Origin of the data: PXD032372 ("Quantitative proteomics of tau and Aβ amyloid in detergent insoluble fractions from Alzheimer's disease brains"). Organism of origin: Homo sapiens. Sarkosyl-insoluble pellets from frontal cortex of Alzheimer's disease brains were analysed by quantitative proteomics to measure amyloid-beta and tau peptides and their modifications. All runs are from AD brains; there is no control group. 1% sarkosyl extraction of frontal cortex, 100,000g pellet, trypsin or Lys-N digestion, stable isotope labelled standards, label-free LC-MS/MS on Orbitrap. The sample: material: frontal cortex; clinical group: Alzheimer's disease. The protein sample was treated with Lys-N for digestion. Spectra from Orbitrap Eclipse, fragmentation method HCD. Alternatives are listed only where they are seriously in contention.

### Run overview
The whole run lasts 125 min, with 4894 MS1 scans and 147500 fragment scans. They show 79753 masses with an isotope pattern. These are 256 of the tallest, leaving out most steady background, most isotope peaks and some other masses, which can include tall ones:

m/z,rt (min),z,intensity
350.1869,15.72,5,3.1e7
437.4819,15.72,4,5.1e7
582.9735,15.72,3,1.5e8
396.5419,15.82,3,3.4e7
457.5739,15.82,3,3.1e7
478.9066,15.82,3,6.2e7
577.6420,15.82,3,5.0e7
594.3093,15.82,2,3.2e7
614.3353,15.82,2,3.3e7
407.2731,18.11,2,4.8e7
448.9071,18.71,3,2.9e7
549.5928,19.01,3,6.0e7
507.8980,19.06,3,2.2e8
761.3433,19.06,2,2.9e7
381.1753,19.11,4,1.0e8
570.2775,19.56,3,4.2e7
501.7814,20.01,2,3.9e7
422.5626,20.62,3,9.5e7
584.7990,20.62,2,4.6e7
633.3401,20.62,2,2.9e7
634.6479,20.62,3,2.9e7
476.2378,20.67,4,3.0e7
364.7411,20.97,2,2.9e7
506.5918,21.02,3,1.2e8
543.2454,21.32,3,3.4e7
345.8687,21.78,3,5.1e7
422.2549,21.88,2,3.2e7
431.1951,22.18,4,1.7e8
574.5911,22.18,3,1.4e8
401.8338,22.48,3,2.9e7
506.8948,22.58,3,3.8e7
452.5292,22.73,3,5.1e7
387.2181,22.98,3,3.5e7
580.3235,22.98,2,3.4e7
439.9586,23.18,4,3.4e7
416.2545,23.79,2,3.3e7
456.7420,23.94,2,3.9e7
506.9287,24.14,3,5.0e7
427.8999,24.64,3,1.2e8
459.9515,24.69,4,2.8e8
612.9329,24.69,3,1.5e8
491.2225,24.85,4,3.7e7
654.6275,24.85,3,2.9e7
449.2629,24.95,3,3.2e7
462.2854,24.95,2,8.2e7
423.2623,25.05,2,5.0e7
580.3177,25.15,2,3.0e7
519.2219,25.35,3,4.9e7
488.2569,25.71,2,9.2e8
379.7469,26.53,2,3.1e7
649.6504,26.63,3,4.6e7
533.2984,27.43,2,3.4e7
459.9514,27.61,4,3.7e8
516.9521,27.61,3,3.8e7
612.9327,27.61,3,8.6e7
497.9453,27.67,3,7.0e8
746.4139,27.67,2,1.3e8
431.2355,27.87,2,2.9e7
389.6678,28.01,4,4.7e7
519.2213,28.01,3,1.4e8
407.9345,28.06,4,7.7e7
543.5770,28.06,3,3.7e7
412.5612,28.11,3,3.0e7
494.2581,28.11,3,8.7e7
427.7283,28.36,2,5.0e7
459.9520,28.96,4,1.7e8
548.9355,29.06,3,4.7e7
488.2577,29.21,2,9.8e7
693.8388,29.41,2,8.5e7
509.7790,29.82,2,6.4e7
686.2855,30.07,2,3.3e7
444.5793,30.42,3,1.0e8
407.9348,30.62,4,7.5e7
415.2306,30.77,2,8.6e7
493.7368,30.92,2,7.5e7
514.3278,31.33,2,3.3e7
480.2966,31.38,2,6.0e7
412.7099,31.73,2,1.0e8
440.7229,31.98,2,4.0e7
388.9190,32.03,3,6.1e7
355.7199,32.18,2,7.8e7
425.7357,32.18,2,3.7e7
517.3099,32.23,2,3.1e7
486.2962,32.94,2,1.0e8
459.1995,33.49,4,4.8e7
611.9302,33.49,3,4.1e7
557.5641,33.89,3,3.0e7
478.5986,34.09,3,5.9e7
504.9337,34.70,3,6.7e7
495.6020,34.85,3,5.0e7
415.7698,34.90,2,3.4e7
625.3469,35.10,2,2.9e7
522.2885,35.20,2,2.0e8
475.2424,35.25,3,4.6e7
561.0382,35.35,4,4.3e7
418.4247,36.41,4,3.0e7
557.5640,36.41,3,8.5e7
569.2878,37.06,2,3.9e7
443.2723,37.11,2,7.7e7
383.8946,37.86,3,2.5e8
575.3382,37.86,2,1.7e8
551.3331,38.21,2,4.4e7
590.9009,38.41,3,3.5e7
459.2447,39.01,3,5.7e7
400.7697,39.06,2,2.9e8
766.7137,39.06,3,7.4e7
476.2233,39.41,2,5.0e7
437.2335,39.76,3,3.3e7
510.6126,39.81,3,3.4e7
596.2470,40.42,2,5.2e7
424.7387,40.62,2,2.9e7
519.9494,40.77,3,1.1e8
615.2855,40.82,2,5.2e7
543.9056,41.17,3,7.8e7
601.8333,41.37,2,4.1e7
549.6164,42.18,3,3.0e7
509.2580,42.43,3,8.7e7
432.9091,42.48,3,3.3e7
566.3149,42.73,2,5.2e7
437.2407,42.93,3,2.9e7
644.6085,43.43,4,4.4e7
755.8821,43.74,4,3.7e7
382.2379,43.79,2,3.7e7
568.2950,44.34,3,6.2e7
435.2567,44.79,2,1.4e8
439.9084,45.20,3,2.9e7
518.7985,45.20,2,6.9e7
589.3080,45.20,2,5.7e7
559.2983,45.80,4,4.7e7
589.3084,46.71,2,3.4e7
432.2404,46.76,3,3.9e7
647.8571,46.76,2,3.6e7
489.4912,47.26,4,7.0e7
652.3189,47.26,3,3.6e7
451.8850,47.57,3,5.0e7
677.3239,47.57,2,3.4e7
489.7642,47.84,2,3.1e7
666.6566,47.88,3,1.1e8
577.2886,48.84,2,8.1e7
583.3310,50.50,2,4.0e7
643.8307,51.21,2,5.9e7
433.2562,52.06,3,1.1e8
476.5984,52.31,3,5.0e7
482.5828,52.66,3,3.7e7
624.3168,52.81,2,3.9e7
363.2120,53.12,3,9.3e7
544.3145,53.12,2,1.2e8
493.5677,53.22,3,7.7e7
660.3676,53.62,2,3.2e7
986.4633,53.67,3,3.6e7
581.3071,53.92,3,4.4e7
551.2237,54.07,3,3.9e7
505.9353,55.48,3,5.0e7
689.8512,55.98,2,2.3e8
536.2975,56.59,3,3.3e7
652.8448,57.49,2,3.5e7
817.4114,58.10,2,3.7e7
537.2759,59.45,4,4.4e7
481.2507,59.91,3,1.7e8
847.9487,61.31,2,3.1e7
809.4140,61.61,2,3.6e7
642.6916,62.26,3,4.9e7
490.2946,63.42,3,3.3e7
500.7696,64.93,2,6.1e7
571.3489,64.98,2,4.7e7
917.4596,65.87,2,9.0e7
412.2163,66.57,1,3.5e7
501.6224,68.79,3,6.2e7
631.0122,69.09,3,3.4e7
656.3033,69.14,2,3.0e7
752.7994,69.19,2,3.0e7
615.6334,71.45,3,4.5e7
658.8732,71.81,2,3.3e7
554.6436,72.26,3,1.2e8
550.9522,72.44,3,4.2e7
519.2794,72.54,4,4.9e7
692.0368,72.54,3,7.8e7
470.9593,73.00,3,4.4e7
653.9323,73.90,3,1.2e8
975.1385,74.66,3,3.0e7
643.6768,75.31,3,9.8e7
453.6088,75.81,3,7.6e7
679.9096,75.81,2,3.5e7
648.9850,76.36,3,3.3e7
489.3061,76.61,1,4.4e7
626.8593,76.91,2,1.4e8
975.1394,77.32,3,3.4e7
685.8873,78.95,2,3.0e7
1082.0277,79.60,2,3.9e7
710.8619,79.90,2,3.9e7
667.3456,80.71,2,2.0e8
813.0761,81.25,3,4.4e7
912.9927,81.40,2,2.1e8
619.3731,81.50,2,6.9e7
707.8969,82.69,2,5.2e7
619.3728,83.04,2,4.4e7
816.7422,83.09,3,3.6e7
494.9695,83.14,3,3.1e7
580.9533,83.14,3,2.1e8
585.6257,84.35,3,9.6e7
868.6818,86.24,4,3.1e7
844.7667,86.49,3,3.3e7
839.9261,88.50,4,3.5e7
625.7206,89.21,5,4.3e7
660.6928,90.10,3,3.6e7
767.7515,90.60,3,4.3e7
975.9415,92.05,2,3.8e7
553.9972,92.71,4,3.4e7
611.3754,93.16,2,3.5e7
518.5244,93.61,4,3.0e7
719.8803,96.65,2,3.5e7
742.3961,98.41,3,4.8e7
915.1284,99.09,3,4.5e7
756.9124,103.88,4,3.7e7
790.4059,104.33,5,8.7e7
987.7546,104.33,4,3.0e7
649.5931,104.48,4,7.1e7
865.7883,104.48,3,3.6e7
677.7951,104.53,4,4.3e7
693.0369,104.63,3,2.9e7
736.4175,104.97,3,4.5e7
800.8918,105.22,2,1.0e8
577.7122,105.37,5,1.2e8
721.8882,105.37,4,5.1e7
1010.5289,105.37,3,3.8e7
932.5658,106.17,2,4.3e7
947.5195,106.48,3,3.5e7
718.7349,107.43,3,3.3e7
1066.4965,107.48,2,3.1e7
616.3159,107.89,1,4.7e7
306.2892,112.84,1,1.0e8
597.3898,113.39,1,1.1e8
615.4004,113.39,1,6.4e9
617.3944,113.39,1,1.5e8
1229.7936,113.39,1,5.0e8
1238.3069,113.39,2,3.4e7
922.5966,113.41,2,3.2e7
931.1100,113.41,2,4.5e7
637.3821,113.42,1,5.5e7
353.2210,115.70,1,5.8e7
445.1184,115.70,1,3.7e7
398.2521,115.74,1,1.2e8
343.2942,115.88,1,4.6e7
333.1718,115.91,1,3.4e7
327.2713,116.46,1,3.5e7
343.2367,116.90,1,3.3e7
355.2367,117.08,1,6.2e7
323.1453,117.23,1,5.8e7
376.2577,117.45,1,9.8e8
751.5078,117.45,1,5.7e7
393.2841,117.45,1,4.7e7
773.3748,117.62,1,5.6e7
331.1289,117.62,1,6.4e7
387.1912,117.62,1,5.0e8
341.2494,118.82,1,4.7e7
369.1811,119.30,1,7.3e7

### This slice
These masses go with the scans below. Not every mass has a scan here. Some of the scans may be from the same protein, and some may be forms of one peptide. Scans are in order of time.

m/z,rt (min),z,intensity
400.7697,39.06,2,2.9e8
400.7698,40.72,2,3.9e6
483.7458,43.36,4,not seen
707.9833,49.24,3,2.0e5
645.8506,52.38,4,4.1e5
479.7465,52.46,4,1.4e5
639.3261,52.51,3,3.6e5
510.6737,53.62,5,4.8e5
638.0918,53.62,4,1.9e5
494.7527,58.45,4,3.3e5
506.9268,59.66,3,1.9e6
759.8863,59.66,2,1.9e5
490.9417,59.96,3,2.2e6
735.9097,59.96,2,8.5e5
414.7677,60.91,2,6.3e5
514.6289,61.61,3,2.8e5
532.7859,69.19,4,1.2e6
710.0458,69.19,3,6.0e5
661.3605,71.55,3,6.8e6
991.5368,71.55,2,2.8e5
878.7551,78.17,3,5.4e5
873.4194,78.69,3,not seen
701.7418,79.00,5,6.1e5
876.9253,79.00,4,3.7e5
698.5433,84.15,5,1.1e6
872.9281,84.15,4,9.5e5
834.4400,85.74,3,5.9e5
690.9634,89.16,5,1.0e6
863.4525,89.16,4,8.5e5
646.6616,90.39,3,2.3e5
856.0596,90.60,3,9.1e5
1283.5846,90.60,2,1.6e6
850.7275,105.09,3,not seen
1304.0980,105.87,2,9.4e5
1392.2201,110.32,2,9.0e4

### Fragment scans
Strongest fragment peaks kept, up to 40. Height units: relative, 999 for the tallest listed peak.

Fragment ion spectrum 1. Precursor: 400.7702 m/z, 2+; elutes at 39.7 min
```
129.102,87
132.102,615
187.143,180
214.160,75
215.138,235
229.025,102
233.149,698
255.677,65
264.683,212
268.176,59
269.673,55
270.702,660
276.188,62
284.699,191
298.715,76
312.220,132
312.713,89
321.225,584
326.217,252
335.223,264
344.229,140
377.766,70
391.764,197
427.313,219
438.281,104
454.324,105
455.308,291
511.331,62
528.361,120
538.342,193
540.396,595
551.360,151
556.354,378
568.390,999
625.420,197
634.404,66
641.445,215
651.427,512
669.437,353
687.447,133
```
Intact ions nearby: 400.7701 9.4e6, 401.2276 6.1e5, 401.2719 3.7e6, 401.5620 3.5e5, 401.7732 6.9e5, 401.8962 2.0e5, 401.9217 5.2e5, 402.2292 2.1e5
Rank 1: KRGILTL - 30%; alternatively KRVALTI - 10%; alternatively anything else - 60%
The evidence is split between these peptides.
Source protein: Actin, cytoplasmic 2 (ACTG1, P63261) (or a close relative), if the peptide is right
Fragment ions, taking the likeliest candidate: 132.102 [y1], 215.138 [y2-H2O], 233.149 [y2], 268.176 [b2-NH3], 276.188 [b5-NH3++], 284.699 [b5++], 326.217 [b6-H2O++], 335.223 [b6++], 391.764 [prec-H2O++], 427.313 [a4], 438.281 [b4-NH3], 455.308 [b4], 540.396 [a5], 551.360 [b5-NH3], 568.390 [b5], 641.445 [a6], 651.427 [b6-H2O], 669.437 [b6]

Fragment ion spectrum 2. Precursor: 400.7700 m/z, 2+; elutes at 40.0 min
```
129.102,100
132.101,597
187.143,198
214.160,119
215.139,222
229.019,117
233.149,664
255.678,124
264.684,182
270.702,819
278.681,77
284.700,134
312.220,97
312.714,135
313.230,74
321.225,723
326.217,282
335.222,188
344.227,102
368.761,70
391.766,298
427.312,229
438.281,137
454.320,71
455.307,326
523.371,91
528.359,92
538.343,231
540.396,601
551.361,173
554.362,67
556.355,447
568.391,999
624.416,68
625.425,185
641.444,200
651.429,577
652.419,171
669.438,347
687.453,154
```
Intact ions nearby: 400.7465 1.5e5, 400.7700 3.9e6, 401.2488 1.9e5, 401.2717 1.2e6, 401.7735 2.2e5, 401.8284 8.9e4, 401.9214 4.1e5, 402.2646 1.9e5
Rank 1: KRGILTL - 45%; alternatively KRVALTI - 10%; alternatively anything else - 45%
The evidence is split between these peptides.
Source protein: Actin, cytoplasmic 2 (ACTG1, P63261) (or a close relative), if the peptide is right
Fragment ions, taking the likeliest candidate: 132.101 [y1], 215.139 [y2-H2O], 233.149 [y2], 284.700 [b5++], 326.217 [b6-H2O++], 335.222 [b6++], 391.766 [prec-H2O++], 427.312 [a4], 438.281 [b4-NH3], 455.307 [b4], 540.396 [a5], 551.361 [b5-NH3], 568.391 [b5], 641.444 [a6], 651.429 [b6-H2O], 669.438 [b6]

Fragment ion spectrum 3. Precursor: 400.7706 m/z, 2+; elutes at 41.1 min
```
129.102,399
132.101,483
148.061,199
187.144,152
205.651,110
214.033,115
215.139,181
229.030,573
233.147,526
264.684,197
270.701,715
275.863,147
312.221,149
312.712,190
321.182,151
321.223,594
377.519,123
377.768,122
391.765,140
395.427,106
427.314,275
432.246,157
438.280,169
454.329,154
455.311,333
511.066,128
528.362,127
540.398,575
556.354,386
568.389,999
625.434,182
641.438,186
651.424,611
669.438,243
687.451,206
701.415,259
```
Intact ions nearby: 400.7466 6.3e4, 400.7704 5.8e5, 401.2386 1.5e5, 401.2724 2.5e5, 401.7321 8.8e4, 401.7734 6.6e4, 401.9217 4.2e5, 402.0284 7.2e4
Rank 1: KRGILTL - 45%; alternatively KRVALTI - 10%; alternatively anything else - 45%
The evidence is split between these peptides.
Source protein: Actin, cytoplasmic 2 (ACTG1, P63261) (or a close relative), if the peptide is right
Fragment ions, taking the likeliest candidate: 132.101 [y1], 215.139 [y2-H2O], 233.147 [y2], 391.765 [prec-H2O++], 427.314 [a4], 438.280 [b4-NH3], 455.311 [b4], 540.398 [a5], 568.389 [b5], 641.438 [a6], 651.424 [b6-H2O], 669.438 [b6]

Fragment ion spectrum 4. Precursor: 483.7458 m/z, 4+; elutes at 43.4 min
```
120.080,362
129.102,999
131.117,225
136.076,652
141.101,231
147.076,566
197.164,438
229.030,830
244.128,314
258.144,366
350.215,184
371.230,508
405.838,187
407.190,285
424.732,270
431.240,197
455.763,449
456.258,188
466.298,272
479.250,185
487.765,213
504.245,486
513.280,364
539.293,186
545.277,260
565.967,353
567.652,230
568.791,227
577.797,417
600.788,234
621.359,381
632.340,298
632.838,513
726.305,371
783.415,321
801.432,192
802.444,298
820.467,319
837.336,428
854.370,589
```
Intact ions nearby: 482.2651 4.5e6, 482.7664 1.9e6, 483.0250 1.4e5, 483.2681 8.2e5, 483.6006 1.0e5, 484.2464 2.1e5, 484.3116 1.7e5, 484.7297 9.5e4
Rank 1: KYDPPLEDGAM[+15.9949]PSARLR - 90%
Source protein: F-actin-capping protein subunit beta (CAPZB, P47756)
Fragment ions: 136.076 [immonium Y], 350.215 [y6++], 407.190 [b3], 455.763 [y9-CH4SO++], 479.250 [prec-H2O++++], 487.765 [y9++], 504.245 [b4], 513.280 [y10-CH4SO++], 545.277 [y10++], 600.788 [y11-H2O++]

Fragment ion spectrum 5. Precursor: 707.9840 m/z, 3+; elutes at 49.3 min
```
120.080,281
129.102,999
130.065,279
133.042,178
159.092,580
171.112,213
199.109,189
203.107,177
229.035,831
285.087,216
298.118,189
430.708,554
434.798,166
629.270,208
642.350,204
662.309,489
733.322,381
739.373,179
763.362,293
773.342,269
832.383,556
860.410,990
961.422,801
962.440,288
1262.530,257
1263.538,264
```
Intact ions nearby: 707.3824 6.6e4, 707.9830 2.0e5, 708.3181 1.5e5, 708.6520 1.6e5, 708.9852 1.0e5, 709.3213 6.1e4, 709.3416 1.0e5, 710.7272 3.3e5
Rank 1: KVEDTC[+57.0215]VEWDPTGGKGQES - 90%
Source protein: FSD1-like protein (FSD1L, Q9BXM9)
Fragment ions: 133.042 [immonium C(cam)], 159.092 [immonium W], 171.112 [int PT-CO], 199.109 [int PT], 430.708 [y9++], 662.309 [y7], 733.322 [b6], 763.362 [y8], 832.383 [b7], 860.410 [y9], 961.422 [b8], 1262.530 [b10], 1263.538 [b10 M+1]

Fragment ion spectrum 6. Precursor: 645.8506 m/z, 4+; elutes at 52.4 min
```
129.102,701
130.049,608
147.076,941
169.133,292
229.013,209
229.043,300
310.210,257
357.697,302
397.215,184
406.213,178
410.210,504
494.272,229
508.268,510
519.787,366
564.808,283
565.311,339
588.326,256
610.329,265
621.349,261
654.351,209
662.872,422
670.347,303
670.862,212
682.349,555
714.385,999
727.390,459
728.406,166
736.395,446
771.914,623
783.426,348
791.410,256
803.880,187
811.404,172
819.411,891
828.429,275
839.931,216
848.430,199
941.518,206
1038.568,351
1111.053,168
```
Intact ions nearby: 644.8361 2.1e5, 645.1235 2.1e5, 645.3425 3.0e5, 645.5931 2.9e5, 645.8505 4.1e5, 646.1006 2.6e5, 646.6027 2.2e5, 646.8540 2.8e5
Rank 1: RVAPEEHPVLLTEAPLNPKANRE - 90%
Source protein: Actin, cytoplasmic 2 (ACTG1, P63261) (or a close relative)
Fragment ions: 130.049 [y1-H2O], 310.210 [int PVL], 357.697 [y6++], 410.210 [b7++], 508.268 [b9++], 519.787 [y9++], 564.808 [b10++], 565.311 [b10++ M+1], 621.349 [b11++], 654.351 [a6], 662.872 [b12-H2O++], 670.347 [y12++], 682.349 [b6], 714.385 [y6], 727.390 [b13-H2O++], 736.395 [b13++], 771.914 [b14++], 783.426 [y14++], 791.410 [a7], 811.404 [y7-NH3], 819.411 [b7], 828.429 [y7], 941.518 [y8], 1038.568 [y9]

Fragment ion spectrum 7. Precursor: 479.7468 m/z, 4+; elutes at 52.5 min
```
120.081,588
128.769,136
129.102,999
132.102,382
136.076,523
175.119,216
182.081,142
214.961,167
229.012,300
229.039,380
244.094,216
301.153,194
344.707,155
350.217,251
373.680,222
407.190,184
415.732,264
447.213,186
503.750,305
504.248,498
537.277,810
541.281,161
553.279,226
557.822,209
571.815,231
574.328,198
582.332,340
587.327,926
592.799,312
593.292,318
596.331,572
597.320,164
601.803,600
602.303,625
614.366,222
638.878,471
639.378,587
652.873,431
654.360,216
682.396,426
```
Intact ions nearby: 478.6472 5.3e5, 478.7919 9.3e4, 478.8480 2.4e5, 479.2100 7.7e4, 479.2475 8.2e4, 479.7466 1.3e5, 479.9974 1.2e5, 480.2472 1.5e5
Against scan 4, the neutral mass is about 16.00 Da lighter. The peaks in common include that scan's b3, b4 and y6++. Shifted by that mass, divided by the ion's charge: that scan's y10++ to 537.277.
Rank 1: KYDPPLEDGAMPSARLR - 99%
Source protein: F-actin-capping protein subunit beta (CAPZB, P47756)
Fragment ions: 136.076 [immonium Y], 175.119 [y1], 244.094 [int DGA], 301.153 [b5++], 350.217 [y6++], 407.190 [b3], 415.732 [y7++], 504.248 [b4], 537.277 [y10++], 592.799 [y11-H2O++], 593.292 [y11-NH3++], 601.803 [y11++], 602.303 [y11++ M+1], 682.396 [y6-NH3]

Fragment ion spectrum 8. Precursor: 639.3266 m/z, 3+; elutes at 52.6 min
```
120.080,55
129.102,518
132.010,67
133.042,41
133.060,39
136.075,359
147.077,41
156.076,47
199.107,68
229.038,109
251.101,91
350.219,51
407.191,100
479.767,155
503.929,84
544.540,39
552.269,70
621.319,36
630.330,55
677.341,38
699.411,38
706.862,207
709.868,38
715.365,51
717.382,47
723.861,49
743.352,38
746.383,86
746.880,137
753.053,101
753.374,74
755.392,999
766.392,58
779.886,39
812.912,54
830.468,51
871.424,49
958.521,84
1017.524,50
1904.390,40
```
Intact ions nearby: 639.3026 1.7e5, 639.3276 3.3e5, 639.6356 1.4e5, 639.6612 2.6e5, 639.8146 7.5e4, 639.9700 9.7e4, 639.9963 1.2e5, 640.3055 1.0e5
Relative to scan 4, this peptide measures about 16.00 Da lighter. Recurring here: that scan's b3 and y6++. Shifted by that mass, divided by the ion's charge: that scan's y9++ to 479.767.
Rank 1: KYDPPLEDGAMPSARLR - 90%
Source protein: F-actin-capping protein subunit beta (CAPZB, P47756)
Fragment ions: 136.075 [immonium Y], 350.219 [y6++], 407.191 [b3], 479.767 [y9++], 503.929 [y14+++], 706.862 [y13++], 746.383 [y14-H2O++], 746.880 [y14-NH3++], 755.392 [y14++], 812.912 [y15++], 830.468 [y7], 871.424 [b16++], 958.521 [y9]

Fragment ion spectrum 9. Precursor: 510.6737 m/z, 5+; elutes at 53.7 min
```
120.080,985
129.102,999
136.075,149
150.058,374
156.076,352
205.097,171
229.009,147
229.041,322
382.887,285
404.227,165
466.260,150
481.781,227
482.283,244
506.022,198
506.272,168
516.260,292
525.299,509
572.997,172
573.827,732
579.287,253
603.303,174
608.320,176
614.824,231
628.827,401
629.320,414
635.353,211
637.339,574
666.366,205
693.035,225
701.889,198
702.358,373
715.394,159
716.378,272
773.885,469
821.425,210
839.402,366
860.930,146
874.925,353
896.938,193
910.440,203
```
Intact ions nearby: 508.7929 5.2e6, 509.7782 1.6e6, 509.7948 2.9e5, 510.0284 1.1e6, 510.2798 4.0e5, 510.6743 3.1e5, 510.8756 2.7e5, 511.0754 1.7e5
Rank 1: KAGFAGDDAPRAVFPSIVGRPRHQ - 90%
Source protein: Actin, cytoplasmic 2 (ACTG1, P63261) (or a close relative)
Fragment ions: 120.080 [b3-H2O++], 382.887 [y10+++], 404.227 [b4], 481.781 [y8++], 482.283 [y8++ M+1], 525.299 [y9++], 572.997 [y15+++], 573.827 [y10++], 579.287 [b12++], 628.827 [b13++], 702.358 [b14++]

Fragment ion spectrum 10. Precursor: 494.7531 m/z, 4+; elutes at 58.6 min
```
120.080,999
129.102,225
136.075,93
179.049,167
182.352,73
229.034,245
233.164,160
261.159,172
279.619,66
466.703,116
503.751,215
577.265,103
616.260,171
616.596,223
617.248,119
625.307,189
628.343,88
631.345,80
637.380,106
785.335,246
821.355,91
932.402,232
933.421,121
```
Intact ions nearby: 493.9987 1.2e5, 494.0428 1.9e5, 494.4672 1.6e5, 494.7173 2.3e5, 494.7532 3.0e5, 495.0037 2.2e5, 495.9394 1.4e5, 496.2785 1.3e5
Rank 1: KRPPSAFFLFC[+57.0215]SEHRP - 90%
Source protein: High mobility group protein B2 (HMGB2, P26583)
Fragment ions: 120.080 [immonium F], 233.164 [int FL-CO], 261.159 [int FL], 466.703 [y7++], 625.307 [y5], 637.380 [b6], 785.335 [y6], 932.402 [y7]

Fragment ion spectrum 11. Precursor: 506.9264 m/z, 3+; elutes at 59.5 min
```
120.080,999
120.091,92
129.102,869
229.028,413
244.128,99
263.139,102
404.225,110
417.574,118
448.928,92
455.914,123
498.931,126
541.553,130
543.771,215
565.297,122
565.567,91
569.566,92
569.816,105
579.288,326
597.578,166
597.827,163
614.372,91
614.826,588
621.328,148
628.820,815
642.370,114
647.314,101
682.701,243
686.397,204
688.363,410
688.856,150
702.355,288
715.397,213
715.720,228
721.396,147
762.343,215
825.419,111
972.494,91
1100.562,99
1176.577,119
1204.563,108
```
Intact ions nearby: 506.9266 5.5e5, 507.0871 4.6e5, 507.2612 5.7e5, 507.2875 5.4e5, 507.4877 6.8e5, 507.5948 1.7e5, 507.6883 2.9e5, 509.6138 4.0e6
Compared with scan 9, this peptide measures about 1030.57 Da lighter. The peaks in common include that scan's b4, b12++, b13++ and b14++.
Rank 1: KAGFAGDDAPRAVFP - 99%
Source protein: Actin, cytoplasmic 2 (ACTG1, P63261) (or a close relative)
Fragment ions: 120.080 [b3-H2O++], 263.139 [y2], 404.225 [b4], 543.771 [b11++], 579.288 [b12++], 628.820 [b13++], 647.314 [b7], 686.397 [y6], 702.355 [b14++], 762.343 [b8]

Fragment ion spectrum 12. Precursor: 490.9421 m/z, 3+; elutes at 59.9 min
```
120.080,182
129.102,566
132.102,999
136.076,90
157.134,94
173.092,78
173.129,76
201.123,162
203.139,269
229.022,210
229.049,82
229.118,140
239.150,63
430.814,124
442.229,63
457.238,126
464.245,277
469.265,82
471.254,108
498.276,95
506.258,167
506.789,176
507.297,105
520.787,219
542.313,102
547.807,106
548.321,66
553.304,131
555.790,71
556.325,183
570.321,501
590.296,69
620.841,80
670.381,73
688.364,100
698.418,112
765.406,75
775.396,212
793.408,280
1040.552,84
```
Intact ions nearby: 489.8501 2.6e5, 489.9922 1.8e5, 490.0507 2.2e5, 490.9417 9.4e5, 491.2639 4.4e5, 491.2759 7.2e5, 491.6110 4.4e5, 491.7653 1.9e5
Rank 1: KQEALKNDLVEAL - 99%
Source protein: F-actin-capping protein subunit beta (CAPZB, P47756)
Fragment ions: 120.080 [b2-H2O++], 132.102 [y1], 201.123 [int DL-CO], 203.139 [y2], 229.118 [int DL], 239.150 [b2-H2O], 442.229 [int QEAL], 457.238 [b4], 464.245 [b8++], 471.254 [int LKND], 520.787 [b9++], 570.321 [b5], 698.418 [b6]

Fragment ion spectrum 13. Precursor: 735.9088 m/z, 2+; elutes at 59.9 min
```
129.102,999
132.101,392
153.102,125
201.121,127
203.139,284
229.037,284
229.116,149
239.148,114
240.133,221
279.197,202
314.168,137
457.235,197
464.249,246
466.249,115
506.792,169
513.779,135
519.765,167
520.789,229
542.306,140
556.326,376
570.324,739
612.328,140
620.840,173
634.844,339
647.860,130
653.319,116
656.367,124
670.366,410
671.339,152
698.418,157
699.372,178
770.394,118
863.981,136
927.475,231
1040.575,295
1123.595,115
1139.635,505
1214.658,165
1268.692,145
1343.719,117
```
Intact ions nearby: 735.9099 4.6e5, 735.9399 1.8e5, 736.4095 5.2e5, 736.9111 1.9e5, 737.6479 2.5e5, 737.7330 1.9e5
The same neutral mass as scan 12, in a different charge state and at about the same time. The peaks in common include scan 12's b4, b5, b6, b8++, b9++, y1 and y2.
Rank 1: KQEALKNDLVEAL - 99%
Source protein: F-actin-capping protein subunit beta (CAPZB, P47756)
Fragment ions: 132.101 [y1], 201.121 [int DL-CO], 203.139 [y2], 229.116 [int DL], 239.148 [b2-H2O], 240.133 [b2-NH3], 314.168 [y3-H2O], 457.235 [b4], 464.249 [b8++], 520.789 [b9++], 570.324 [b5], 634.844 [b11++], 670.366 [b12++], 698.418 [b6], 927.475 [b8], 1040.575 [b9], 1139.635 [b10], 1214.658 [y11], 1268.692 [b11]

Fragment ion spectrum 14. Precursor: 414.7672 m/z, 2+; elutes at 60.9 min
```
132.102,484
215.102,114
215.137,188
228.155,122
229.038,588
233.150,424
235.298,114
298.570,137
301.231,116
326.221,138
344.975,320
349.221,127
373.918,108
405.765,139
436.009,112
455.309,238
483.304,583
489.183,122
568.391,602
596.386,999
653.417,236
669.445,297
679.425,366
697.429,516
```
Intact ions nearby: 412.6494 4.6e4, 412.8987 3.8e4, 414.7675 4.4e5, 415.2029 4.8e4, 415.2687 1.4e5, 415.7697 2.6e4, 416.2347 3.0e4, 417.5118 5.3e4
Rank 1: GGRVLITL - 70%; alternatively anything else - 30%
Fragment ions: 132.102 [y1], 215.137 [y2-H2O], 233.150 [y2], 349.221 [b7++], 405.765 [prec-H2O++], 455.309 [a5], 483.304 [b5], 568.391 [a6], 596.386 [b6], 679.425 [b7-H2O], 697.429 [b7]

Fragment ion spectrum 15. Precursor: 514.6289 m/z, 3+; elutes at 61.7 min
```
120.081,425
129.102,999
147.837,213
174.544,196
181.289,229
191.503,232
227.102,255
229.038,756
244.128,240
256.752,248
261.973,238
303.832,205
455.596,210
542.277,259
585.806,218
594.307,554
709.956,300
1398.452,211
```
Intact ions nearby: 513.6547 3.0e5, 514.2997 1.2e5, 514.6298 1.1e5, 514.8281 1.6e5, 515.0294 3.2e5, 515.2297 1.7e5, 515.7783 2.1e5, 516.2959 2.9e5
Rank 1: none found

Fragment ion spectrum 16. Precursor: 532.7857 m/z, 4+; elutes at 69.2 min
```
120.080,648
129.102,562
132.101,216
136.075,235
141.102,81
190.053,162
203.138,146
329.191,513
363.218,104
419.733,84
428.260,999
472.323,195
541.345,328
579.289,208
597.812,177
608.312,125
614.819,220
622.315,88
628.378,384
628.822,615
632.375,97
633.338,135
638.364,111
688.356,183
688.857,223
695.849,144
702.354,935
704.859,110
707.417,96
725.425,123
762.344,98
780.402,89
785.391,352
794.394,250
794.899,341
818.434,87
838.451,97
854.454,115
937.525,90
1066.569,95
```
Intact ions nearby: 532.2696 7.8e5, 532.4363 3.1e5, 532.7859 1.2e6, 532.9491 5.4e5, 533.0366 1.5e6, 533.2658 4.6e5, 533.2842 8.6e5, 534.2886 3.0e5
Compared with scan 9, the neutral mass is about 421.22 Da lighter. Shared peaks include scan 9's b12++, b13++ and b14++. Shifted by that mass, divided by the ion's charge: scan 9's y10++ to 363.218 (y7++ here).
Rank 1: KAGFAGDDAPRAVFPSIVGRP - 90%
Source protein: Actin, cytoplasmic 2 (ACTG1, P63261) (or a close relative)
Fragment ions: 120.080 [b3-H2O++], 329.191 [y3], 363.218 [y7++], 428.260 [y4], 541.345 [y5], 579.289 [b12++], 628.378 [y6], 628.822 [b13++], 702.354 [b14++], 707.417 [y7-H2O], 725.425 [y7], 762.344 [b8], 785.391 [b16-H2O++], 794.394 [b16++], 794.899 [b16++ M+1], 818.434 [y16-H2O++], 854.454 [y17-NH3++]

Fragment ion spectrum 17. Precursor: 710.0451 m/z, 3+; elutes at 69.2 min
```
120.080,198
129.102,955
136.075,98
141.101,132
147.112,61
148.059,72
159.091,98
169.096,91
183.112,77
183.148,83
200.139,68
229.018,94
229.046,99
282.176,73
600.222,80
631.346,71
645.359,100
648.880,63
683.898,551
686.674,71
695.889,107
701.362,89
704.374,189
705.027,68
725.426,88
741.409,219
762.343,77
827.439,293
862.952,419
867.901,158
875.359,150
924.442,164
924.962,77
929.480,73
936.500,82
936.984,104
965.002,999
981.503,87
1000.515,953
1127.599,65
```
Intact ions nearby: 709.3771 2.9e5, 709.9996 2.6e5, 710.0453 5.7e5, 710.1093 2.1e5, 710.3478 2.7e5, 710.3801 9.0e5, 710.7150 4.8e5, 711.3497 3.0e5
Rank 1: KAGFAGDDAPRAVFPSIVGRP - 90%
Source protein: Actin, cytoplasmic 2 (ACTG1, P63261) (or a close relative)
Fragment ions: 120.080 [b3-H2O++], 141.101 [int AP-CO], 169.096 [int AP], 183.112 [b2-NH3], 200.139 [b2], 683.898 [y13++], 704.374 [prec-NH3+++], 725.426 [y7], 741.409 [y14++], 762.343 [b8], 827.439 [y16++], 862.952 [y17++], 936.500 [y18++], 965.002 [y19++], 1000.515 [y20++]

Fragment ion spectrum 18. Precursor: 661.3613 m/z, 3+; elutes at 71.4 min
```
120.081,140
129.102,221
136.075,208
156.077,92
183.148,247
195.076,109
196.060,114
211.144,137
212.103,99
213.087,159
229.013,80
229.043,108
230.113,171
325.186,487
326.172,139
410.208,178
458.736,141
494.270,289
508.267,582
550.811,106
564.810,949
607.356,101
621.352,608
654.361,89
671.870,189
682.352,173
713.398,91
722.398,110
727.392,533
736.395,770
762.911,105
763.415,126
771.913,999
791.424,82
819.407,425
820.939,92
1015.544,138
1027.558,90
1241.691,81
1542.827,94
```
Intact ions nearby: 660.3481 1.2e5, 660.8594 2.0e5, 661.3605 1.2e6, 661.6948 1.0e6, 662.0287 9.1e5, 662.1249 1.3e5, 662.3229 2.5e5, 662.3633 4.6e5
Compared with scan 6, this peptide measures about 598.31 Da lighter. Recurring here: that scan's b6, b7, b7++, b9++, b10++, b11++, b13++ and b14++. Shifted by that mass: scan 6's y7 to 230.113 (y2 here).
Rank 1: RVAPEEHPVLLTEAPLNP - 99%
Source protein: Actin, cytoplasmic 2 (ACTG1, P63261) (or a close relative)
Fragment ions: 120.081 [b2-NH3++], 183.148 [int PL-CO], 211.144 [int PL], 212.103 [y2-H2O], 213.087 [y2-NH3], 230.113 [y2], 325.186 [y3-H2O], 326.172 [y3-NH3], 410.208 [b7++], 458.736 [b8++], 508.267 [b9++], 564.810 [b10++], 621.352 [b11++], 671.870 [b12++], 682.352 [b6], 727.392 [b13-H2O++], 736.395 [b13++], 762.911 [b14-H2O++], 763.415 [b14-H2O++ M+1], 771.913 [b14++], 819.407 [b7], 1015.544 [b9], 1241.691 [b11], 1542.827 [b14]

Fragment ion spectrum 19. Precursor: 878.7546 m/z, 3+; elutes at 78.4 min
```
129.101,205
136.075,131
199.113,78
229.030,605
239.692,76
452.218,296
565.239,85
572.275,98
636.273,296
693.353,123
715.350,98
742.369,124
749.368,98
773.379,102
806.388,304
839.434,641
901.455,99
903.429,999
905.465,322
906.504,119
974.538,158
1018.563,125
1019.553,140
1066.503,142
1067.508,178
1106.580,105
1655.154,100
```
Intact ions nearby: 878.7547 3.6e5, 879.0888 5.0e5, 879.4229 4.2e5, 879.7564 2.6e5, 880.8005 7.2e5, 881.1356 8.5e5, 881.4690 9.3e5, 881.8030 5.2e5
Rank 1: KDLYANTVLSGGTTM[+15.9949]YPGIADRM[+15.9949]Q - 90%
Source protein: Actin, cytoplasmic 2 (ACTG1, P63261) (or a close relative)
Fragment ions: 136.075 [immonium Y], 452.218 [y8++], 565.239 [y4], 572.275 [y5-CH4SO], 636.273 [y5], 749.368 [y6], 806.388 [y7], 839.434 [y8-CH4SO], 903.429 [y8], 905.465 [b8], 1018.563 [b9], 1066.503 [y9], 1067.508 [y9 M+1]

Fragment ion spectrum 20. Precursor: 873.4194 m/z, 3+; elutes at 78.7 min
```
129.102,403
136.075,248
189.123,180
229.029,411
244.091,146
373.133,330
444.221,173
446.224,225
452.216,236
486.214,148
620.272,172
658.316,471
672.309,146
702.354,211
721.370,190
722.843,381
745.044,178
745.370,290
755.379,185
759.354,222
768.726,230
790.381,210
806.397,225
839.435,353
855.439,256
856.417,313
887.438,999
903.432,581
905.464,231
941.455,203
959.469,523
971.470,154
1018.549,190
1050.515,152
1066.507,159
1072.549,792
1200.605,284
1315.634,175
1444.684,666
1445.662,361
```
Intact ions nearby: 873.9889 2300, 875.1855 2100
Against scan 19, the neutral mass is about 16.01 Da lighter. Recurring here: that scan's b8 and b9. Shifted by that mass, divided by the ion's charge: scan 19's y5 to 620.272, y7 to 790.381, y8 to 887.438, y8++ to 444.221.
Rank 1: KDLYANTVLSGGTTM[+15.9949]YPGIADRMQ - 85%; alternatively anything else - 15%
Source protein: Actin, cytoplasmic 2 (ACTG1, P63261) (or a close relative)
Fragment ions: 136.075 [immonium Y], 444.221 [y8++], 620.272 [y5], 702.354 [b14-H2O++], 790.381 [y7], 806.397 [b7], 887.438 [y8], 905.464 [b8], 1018.549 [b9]
Likely co-fragmented peptide: KETSPESSLIQDEIAV, 2+, precursor 873.44. Ions: 189.123 [y2], 446.224 [b4], 672.309 [b6], 1072.549 [b10], 1200.605 [b11], 1315.634 [b12]

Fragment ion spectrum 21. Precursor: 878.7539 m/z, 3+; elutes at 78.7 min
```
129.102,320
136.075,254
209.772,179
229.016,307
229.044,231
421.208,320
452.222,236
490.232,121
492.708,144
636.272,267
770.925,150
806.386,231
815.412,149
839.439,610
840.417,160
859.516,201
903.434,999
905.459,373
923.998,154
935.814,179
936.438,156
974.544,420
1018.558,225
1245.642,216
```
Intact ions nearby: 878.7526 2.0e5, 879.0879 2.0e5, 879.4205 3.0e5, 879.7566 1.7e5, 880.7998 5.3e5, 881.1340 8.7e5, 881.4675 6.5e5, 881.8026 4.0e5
Same precursor as scan 19 and at about the same time. Shared peaks include that scan's b8, b9, y5, y7, y8 and y8++.
Rank 1: KDLYANTVLSGGTTM[+15.9949]YPGIADRM[+15.9949]Q - 60%; alternatively anything else - 40%
Source protein: Actin, cytoplasmic 2 (ACTG1, P63261) (or a close relative), if the peptide is right
Fragment ions: 136.075 [immonium Y], 452.222 [y8++], 636.272 [y5], 806.386 [y7], 839.439 [y8-CH4SO], 903.434 [y8], 905.459 [b8], 1018.558 [b9]

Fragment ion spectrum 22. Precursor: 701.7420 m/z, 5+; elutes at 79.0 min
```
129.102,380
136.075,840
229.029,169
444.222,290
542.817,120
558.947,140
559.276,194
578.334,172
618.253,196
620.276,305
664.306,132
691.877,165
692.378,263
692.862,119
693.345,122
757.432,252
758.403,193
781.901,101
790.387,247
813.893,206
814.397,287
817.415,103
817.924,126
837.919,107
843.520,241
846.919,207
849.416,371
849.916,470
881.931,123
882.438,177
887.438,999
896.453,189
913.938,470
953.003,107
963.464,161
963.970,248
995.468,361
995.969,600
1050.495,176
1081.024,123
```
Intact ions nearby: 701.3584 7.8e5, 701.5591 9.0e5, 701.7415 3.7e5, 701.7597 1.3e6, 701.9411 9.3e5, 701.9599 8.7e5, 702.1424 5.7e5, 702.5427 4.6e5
Rank 1: KC[+57.0215]DVDIRKDLYANTVLSGGTTM[+15.9949]YPGIADRMQ - 90%
Source protein: Actin, cytoplasmic 2 (ACTG1, P63261) (or a close relative)
Fragment ions: 136.075 [immonium Y], 444.222 [b7++], 618.253 [b5], 620.276 [y5], 790.387 [y7], 837.919 [b14-H2O++], 846.919 [b14++], 887.438 [b7], 896.453 [b15++], 953.003 [b16++], 1050.495 [y9]

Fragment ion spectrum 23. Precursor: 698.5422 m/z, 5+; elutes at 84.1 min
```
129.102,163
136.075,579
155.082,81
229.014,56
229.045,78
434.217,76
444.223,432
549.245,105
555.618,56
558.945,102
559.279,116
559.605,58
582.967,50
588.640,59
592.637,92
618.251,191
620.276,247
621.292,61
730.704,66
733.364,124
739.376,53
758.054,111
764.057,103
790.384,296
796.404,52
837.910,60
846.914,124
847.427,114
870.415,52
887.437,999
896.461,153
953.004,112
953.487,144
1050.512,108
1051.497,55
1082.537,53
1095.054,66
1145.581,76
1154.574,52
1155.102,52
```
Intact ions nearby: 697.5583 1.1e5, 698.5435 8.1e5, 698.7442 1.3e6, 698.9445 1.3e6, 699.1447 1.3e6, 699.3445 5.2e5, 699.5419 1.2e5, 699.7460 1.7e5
Relative to scan 22, this peptide measures about 16.00 Da lighter. The peaks in common include that scan's b7, b7++, b14++, b15++, b16++, y5, y7 and y9.
Rank 1: KC[+57.0215]DVDIRKDLYANTVLSGGTTMYPGIADRMQ - 90%
Source protein: Actin, cytoplasmic 2 (ACTG1, P63261) (or a close relative)
Fragment ions: 136.075 [immonium Y], 155.082 [int PG], 434.217 [y3], 444.223 [b7++], 549.245 [y4], 618.251 [b5], 620.276 [y5], 733.364 [y6], 739.376 [b12++], 790.384 [y7], 796.404 [b13++], 837.910 [b14-H2O++], 846.914 [b14++], 870.415 [b7-NH3], 887.437 [b7], 896.461 [b15++], 953.004 [b16++], 1050.512 [y9], 1095.054 [b20-H2O++], 1145.581 [b21-H2O++], 1154.574 [b21++]

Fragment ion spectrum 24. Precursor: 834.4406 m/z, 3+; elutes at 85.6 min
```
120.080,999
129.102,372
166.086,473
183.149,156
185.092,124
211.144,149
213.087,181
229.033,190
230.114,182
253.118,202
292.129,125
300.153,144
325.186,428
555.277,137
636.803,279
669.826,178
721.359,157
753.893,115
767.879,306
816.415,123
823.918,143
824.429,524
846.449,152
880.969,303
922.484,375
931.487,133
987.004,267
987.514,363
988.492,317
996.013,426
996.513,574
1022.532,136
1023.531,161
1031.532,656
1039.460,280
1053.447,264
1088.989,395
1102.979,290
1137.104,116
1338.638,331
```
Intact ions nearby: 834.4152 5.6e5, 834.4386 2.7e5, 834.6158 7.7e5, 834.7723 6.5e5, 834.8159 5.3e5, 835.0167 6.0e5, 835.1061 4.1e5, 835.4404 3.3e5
Compared with scan 18, the neutral mass is about 519.24 Da heavier. The peaks in common include that scan's y2. Moved by the same mass, divided by the ion's charge: that scan's b7 to 1338.638 (b11 here), b7++ to 669.826 (b11++ here), b9++ to 767.879 (b13++ here), b10++ to 824.429 (b14++ here), b11++ to 880.969 (b15++ here).
Rank 1: YNELRVAPEEHPVLLTEAPLNP - 90%
Source protein: Actin, cytoplasmic 2 (ACTG1, P63261) (or a close relative)
Fragment ions: 183.149 [int PL-CO], 211.144 [int PL], 213.087 [y2-NH3], 230.114 [y2], 325.186 [y3-H2O], 669.826 [b11++], 767.879 [b13++], 824.429 [b14++], 846.449 [b7], 880.969 [b15++], 922.484 [b16-H2O++], 931.487 [b16++], 987.004 [b17-H2O++], 987.514 [b17-NH3++], 996.013 [b17++], 996.513 [b17++ M+1], 1022.532 [b18-H2O++], 1031.532 [b18++], 1338.638 [b11]

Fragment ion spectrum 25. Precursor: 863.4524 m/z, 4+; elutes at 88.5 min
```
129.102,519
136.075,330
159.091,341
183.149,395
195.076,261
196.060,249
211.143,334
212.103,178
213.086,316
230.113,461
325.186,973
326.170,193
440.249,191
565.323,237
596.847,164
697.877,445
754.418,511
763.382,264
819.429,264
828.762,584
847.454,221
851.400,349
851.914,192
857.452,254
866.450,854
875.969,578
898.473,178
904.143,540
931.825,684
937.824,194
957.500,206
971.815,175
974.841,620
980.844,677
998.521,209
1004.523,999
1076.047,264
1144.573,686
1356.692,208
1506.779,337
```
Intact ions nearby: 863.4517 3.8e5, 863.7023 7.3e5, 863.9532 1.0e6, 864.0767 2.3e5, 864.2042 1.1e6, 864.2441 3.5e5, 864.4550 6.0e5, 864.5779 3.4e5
Rank 1: KIWHHTFYNELRVAPEEHPVLLTEAPLNP - 90%
Source protein: Actin, cytoplasmic 2 (ACTG1, P63261) (or a close relative)
Fragment ions: 136.075 [immonium Y], 159.091 [immonium W], 183.149 [int PL-CO], 211.143 [int PL], 212.103 [y2-H2O], 213.086 [y2-NH3], 230.113 [y2], 325.186 [y3-H2O], 326.170 [y3-NH3], 440.249 [y4], 565.323 [b4], 763.382 [b18+++], 819.429 [y15-H2O++], 828.762 [b20+++], 866.450 [b21+++], 898.473 [b14++], 904.143 [b22+++], 937.824 [b23+++], 980.844 [b24+++], 1004.523 [b25+++], 1076.047 [b17++], 1144.573 [b18++]

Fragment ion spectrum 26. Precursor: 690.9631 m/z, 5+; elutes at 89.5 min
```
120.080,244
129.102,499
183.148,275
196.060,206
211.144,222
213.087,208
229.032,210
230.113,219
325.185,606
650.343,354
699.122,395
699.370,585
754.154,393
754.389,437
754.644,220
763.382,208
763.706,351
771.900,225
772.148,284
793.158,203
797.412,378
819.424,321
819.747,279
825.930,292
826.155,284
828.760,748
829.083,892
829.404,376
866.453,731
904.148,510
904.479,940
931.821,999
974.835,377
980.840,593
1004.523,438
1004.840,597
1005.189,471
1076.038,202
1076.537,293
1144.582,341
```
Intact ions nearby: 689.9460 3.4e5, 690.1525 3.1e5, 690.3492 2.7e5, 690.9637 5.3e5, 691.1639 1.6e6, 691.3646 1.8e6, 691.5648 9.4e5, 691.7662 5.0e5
Same neutral mass as scan 25, at another charge. Recurring here: scan 25's b18++, b18+++, b20+++, b21+++, b22+++, b24+++, b25+++ and y2.
Rank 1: KIWHHTFYNELRVAPEEHPVLLTEAPLNP - 90%
Source protein: Actin, cytoplasmic 2 (ACTG1, P63261) (or a close relative)
Fragment ions: 120.080 [immonium F], 213.087 [y2-NH3], 230.113 [y2], 325.185 [y3-H2O], 763.382 [b18+++], 819.424 [y15-H2O++], 828.760 [b20+++], 866.453 [b21+++], 904.148 [b22+++], 904.479 [y17-H2O++], 980.840 [b24+++], 1004.523 [b25+++], 1076.038 [b17++], 1076.537 [b17++ M+1], 1144.582 [b18++]

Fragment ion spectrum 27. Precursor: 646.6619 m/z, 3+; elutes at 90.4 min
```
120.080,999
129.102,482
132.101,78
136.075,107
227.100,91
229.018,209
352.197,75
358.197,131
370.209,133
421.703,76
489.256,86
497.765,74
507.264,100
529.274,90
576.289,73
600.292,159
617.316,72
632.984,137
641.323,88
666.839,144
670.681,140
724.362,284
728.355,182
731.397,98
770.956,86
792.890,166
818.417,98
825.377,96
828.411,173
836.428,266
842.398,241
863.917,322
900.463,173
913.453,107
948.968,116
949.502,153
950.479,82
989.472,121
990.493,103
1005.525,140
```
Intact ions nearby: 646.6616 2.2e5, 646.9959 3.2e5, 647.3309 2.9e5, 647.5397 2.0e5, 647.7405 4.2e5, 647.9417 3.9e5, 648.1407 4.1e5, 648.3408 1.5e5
Rank 1: KNDEIQNFIDTLHHTL - 99%
Source protein: FSD1-like protein (FSD1L, Q9BXM9)
Fragment ions: 120.080 [immonium F], 132.101 [y1], 352.197 [y3-H2O], 370.209 [y3], 421.703 [b7++], 489.256 [y4-H2O], 507.264 [y4], 600.292 [b5], 728.355 [b6], 818.417 [y7-H2O], 825.377 [b7-NH3], 836.428 [y7], 842.398 [b7], 949.502 [y8], 989.472 [b8]

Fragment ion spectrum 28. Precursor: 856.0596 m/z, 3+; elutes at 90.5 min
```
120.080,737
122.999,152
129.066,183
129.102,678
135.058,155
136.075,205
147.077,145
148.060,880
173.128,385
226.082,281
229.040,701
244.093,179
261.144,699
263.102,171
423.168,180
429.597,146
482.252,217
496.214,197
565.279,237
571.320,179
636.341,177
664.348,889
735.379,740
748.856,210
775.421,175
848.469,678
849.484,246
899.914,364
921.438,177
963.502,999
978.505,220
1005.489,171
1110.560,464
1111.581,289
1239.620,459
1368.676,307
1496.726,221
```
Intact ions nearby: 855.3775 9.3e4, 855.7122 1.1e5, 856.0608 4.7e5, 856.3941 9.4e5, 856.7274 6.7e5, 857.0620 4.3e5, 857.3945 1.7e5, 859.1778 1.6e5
Rank 1: KLC[+57.0215]YVALDFEQEM[+15.9949]ATAASSSSLE - 90%
Source protein: Actin, cytoplasmic 2 (ACTG1, P63261) (or a close relative)
Fragment ions: 120.080 [immonium F], 136.075 [immonium Y], 148.060 [y1], 261.144 [y2], 263.102 [int DF], 423.168 [int C[+57.0215]YV], 482.252 [b8++], 565.279 [b4], 664.348 [b5], 735.379 [b6], 748.856 [b12++], 848.469 [b7], 899.914 [b15-NH3++], 963.502 [b8], 1110.560 [b9], 1239.620 [b10]

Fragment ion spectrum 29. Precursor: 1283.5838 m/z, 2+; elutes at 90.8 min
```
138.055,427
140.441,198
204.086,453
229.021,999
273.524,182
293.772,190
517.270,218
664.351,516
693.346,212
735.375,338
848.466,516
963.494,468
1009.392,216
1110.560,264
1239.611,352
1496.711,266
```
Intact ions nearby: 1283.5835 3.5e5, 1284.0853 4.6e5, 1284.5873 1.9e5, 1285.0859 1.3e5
Same neutral mass as scan 28, in a different charge state and at about the same time. Shared peaks include scan 28's b5, b6, b7, b8, b9 and b10.
Rank 1: KLC[+57.0215]YVALDFEQEM[+15.9949]ATAASSSSLE - 90%
Source protein: Actin, cytoplasmic 2 (ACTG1, P63261) (or a close relative)
Fragment ions: 664.351 [b5], 735.375 [b6], 848.466 [b7], 963.494 [b8], 1110.560 [b9], 1239.611 [b10], 1496.711 [b12]

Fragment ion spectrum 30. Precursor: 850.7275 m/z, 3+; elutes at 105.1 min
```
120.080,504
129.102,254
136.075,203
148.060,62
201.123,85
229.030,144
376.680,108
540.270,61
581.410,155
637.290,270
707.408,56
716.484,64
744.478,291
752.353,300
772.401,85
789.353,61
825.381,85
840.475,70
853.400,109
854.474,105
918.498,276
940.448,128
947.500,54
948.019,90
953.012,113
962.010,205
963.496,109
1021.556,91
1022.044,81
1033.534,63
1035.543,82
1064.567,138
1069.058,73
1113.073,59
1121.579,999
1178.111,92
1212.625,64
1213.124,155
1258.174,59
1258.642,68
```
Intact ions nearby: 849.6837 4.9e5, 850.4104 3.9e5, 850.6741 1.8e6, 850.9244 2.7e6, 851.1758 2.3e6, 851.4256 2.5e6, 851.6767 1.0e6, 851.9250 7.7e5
Rank 1: KLC[+57.0215]YVALDFEQEMATAASSSSLE - 60%; alternatively anything else - 40%
Source protein: Actin, cytoplasmic 2 (ACTG1, P63261) (or a close relative), if the peptide is right
Fragment ions: 120.080 [immonium F], 136.075 [immonium Y], 148.060 [y1], 963.496 [b8]

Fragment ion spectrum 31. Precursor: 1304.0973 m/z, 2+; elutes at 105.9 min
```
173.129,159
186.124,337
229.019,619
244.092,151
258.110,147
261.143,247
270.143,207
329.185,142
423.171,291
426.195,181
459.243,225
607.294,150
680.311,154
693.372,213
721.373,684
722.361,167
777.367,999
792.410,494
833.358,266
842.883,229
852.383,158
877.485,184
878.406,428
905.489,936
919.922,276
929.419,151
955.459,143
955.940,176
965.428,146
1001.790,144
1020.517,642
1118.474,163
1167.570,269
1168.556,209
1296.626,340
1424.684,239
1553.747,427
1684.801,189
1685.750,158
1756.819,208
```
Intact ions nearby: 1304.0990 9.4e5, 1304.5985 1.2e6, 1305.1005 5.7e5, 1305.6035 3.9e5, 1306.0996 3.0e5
Rank 1: [+57.0215]-KLC[+57.0215]YVALDFEQEMATAASSSSLE - 70%; alternatively K[+57.0215]LC[+57.0215]YVALDFEQEMATAASSSSLE - 20%
Localization is not certain.
Source protein: Actin, cytoplasmic 2 (ACTG1, P63261) (or a close relative)
Fragment ions, taking the likeliest candidate: 186.124 [b1], 258.110 [int EQ], 261.143 [y2], 423.171 [int C[+57.0215]YV], 459.243 [b3], 680.311 [y7], 693.372 [a5], 721.373 [b5], 777.367 [b12++], 792.410 [b6], 842.883 [b13++], 852.383 [y9], 878.406 [b14++], 905.489 [b7], 919.922 [b15-H2O++], 955.459 [b16-H2O++], 955.940 [b16-NH3++], 1020.517 [b8], 1167.570 [b9], 1296.626 [b10], 1424.684 [b11], 1553.747 [b12], 1684.801 [b13]

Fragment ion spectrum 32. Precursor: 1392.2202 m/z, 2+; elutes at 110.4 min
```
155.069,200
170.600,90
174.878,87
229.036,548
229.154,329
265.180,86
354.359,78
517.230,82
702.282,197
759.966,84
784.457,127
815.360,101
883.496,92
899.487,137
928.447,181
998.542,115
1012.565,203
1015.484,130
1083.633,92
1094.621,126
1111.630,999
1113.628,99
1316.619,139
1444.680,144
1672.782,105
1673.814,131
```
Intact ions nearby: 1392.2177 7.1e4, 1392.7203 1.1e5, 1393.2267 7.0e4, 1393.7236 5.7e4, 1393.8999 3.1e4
Rank 1: KNLSDLIDLVPSLC[+57.0215]EDLLSSVDQPL - 60%; alternatively anything else - 40%
Source protein: F-actin-capping protein subunit beta (CAPZB, P47756), if the peptide is right
Fragment ions: 229.154 [y2], 784.457 [b7], 899.487 [b8], 1012.565 [b9], 1083.633 [a10], 1094.621 [b10-NH3], 1111.630 [b10], 1672.782 [y15]

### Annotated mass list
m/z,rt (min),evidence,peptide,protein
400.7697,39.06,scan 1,KRGILTL (only a guess),"ACTG1 (or a close relative), if the peptide is right"
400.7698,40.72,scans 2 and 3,KRGILTL (only a guess),"ACTG1 (or a close relative), if the peptide is right"
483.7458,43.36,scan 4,KYDPPLEDGAM[+15.9949]PSARLR,CAPZB
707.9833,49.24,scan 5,KVEDTC[+57.0215]VEWDPTGGKGQES,FSD1L
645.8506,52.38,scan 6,RVAPEEHPVLLTEAPLNPKANRE,ACTG1 (or a close relative)
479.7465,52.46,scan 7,KYDPPLEDGAMPSARLR,CAPZB
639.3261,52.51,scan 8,KYDPPLEDGAMPSARLR,CAPZB
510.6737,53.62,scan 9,KAGFAGDDAPRAVFPSIVGRPRHQ,ACTG1 (or a close relative)
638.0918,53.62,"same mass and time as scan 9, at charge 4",KAGFAGDDAPRAVFPSIVGRPRHQ,ACTG1 (or a close relative)
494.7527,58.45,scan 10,KRPPSAFFLFC[+57.0215]SEHRP,HMGB2
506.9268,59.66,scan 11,KAGFAGDDAPRAVFP,ACTG1 (or a close relative)
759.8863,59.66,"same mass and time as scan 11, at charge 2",KAGFAGDDAPRAVFP,ACTG1 (or a close relative)
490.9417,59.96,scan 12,KQEALKNDLVEAL,CAPZB
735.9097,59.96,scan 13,KQEALKNDLVEAL,CAPZB
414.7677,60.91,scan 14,GGRVLITL (uncertain),-
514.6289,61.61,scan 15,no label,-
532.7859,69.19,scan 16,KAGFAGDDAPRAVFPSIVGRP,ACTG1 (or a close relative)
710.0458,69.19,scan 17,KAGFAGDDAPRAVFPSIVGRP,ACTG1 (or a close relative)
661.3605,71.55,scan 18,RVAPEEHPVLLTEAPLNP,ACTG1 (or a close relative)
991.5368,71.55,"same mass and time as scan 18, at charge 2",RVAPEEHPVLLTEAPLNP,ACTG1 (or a close relative)
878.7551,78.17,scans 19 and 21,KDLYANTVLSGGTTM[+15.9949]YPGIADRM[+15.9949]Q,ACTG1 (or a close relative)
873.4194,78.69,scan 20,KDLYANTVLSGGTTM[+15.9949]YPGIADRMQ,ACTG1 (or a close relative)
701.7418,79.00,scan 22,KC[+57.0215]DVDIRKDLYANTVLSGGTTM[+15.9949]YPGIADRMQ,ACTG1 (or a close relative)
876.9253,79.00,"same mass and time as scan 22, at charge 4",KC[+57.0215]DVDIRKDLYANTVLSGGTTM[+15.9949]YPGIADRMQ,ACTG1 (or a close relative)
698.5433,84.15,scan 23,KC[+57.0215]DVDIRKDLYANTVLSGGTTMYPGIADRMQ,ACTG1 (or a close relative)
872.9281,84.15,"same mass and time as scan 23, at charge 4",KC[+57.0215]DVDIRKDLYANTVLSGGTTMYPGIADRMQ,ACTG1 (or a close relative)
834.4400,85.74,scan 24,YNELRVAPEEHPVLLTEAPLNP,ACTG1 (or a close relative)
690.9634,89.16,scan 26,KIWHHTFYNELRVAPEEHPVLLTEAPLNP,ACTG1 (or a close relative)
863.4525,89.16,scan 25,KIWHHTFYNELRVAPEEHPVLLTEAPLNP,ACTG1 (or a close relative)
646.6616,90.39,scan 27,KNDEIQNFIDTLHHTL,FSD1L
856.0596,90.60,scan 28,KLC[+57.0215]YVALDFEQEM[+15.9949]ATAASSSSLE,ACTG1 (or a close relative)
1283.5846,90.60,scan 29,KLC[+57.0215]YVALDFEQEM[+15.9949]ATAASSSSLE,ACTG1 (or a close relative)
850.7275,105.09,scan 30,KLC[+57.0215]YVALDFEQEMATAASSSSLE (uncertain),"ACTG1 (or a close relative), if the peptide is right"
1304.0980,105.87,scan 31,[+57.0215]-KLC[+57.0215]YVALDFEQEMATAASSSSLE (site uncertain),ACTG1 (or a close relative)
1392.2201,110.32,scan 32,KNLSDLIDLVPSLC[+57.0215]EDLLSSVDQPL (uncertain),"CAPZB, if the peptide is right"

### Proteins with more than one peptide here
- Scans 4, 7, 8, 12 and 13: 2 peptides of F-actin-capping protein subunit beta (CAPZB, P47756). These scans cover residues 78-94 and 254-266 of its 272 residues. Scan 32 may belong here too.
- Scans 5 and 27: 2 peptides of FSD1-like protein (FSD1L, Q9BXM9). These scans cover residues 50-65 and 314-332 of its 530 residues.
- Scans 6, 9, 11, 16, 17, 18, 19, 20, 22, 23, 24, 25, 26, 28, 29 and 31: 10 peptides of Actin, cytoplasmic 2 (ACTG1, P63261). These scans cover residues 18-41, 84-117, 215-237 and 284-314 of its 375 residues. Each could also come from a close relative. Scans 1, 2, 3, 21 and 30 may belong here too.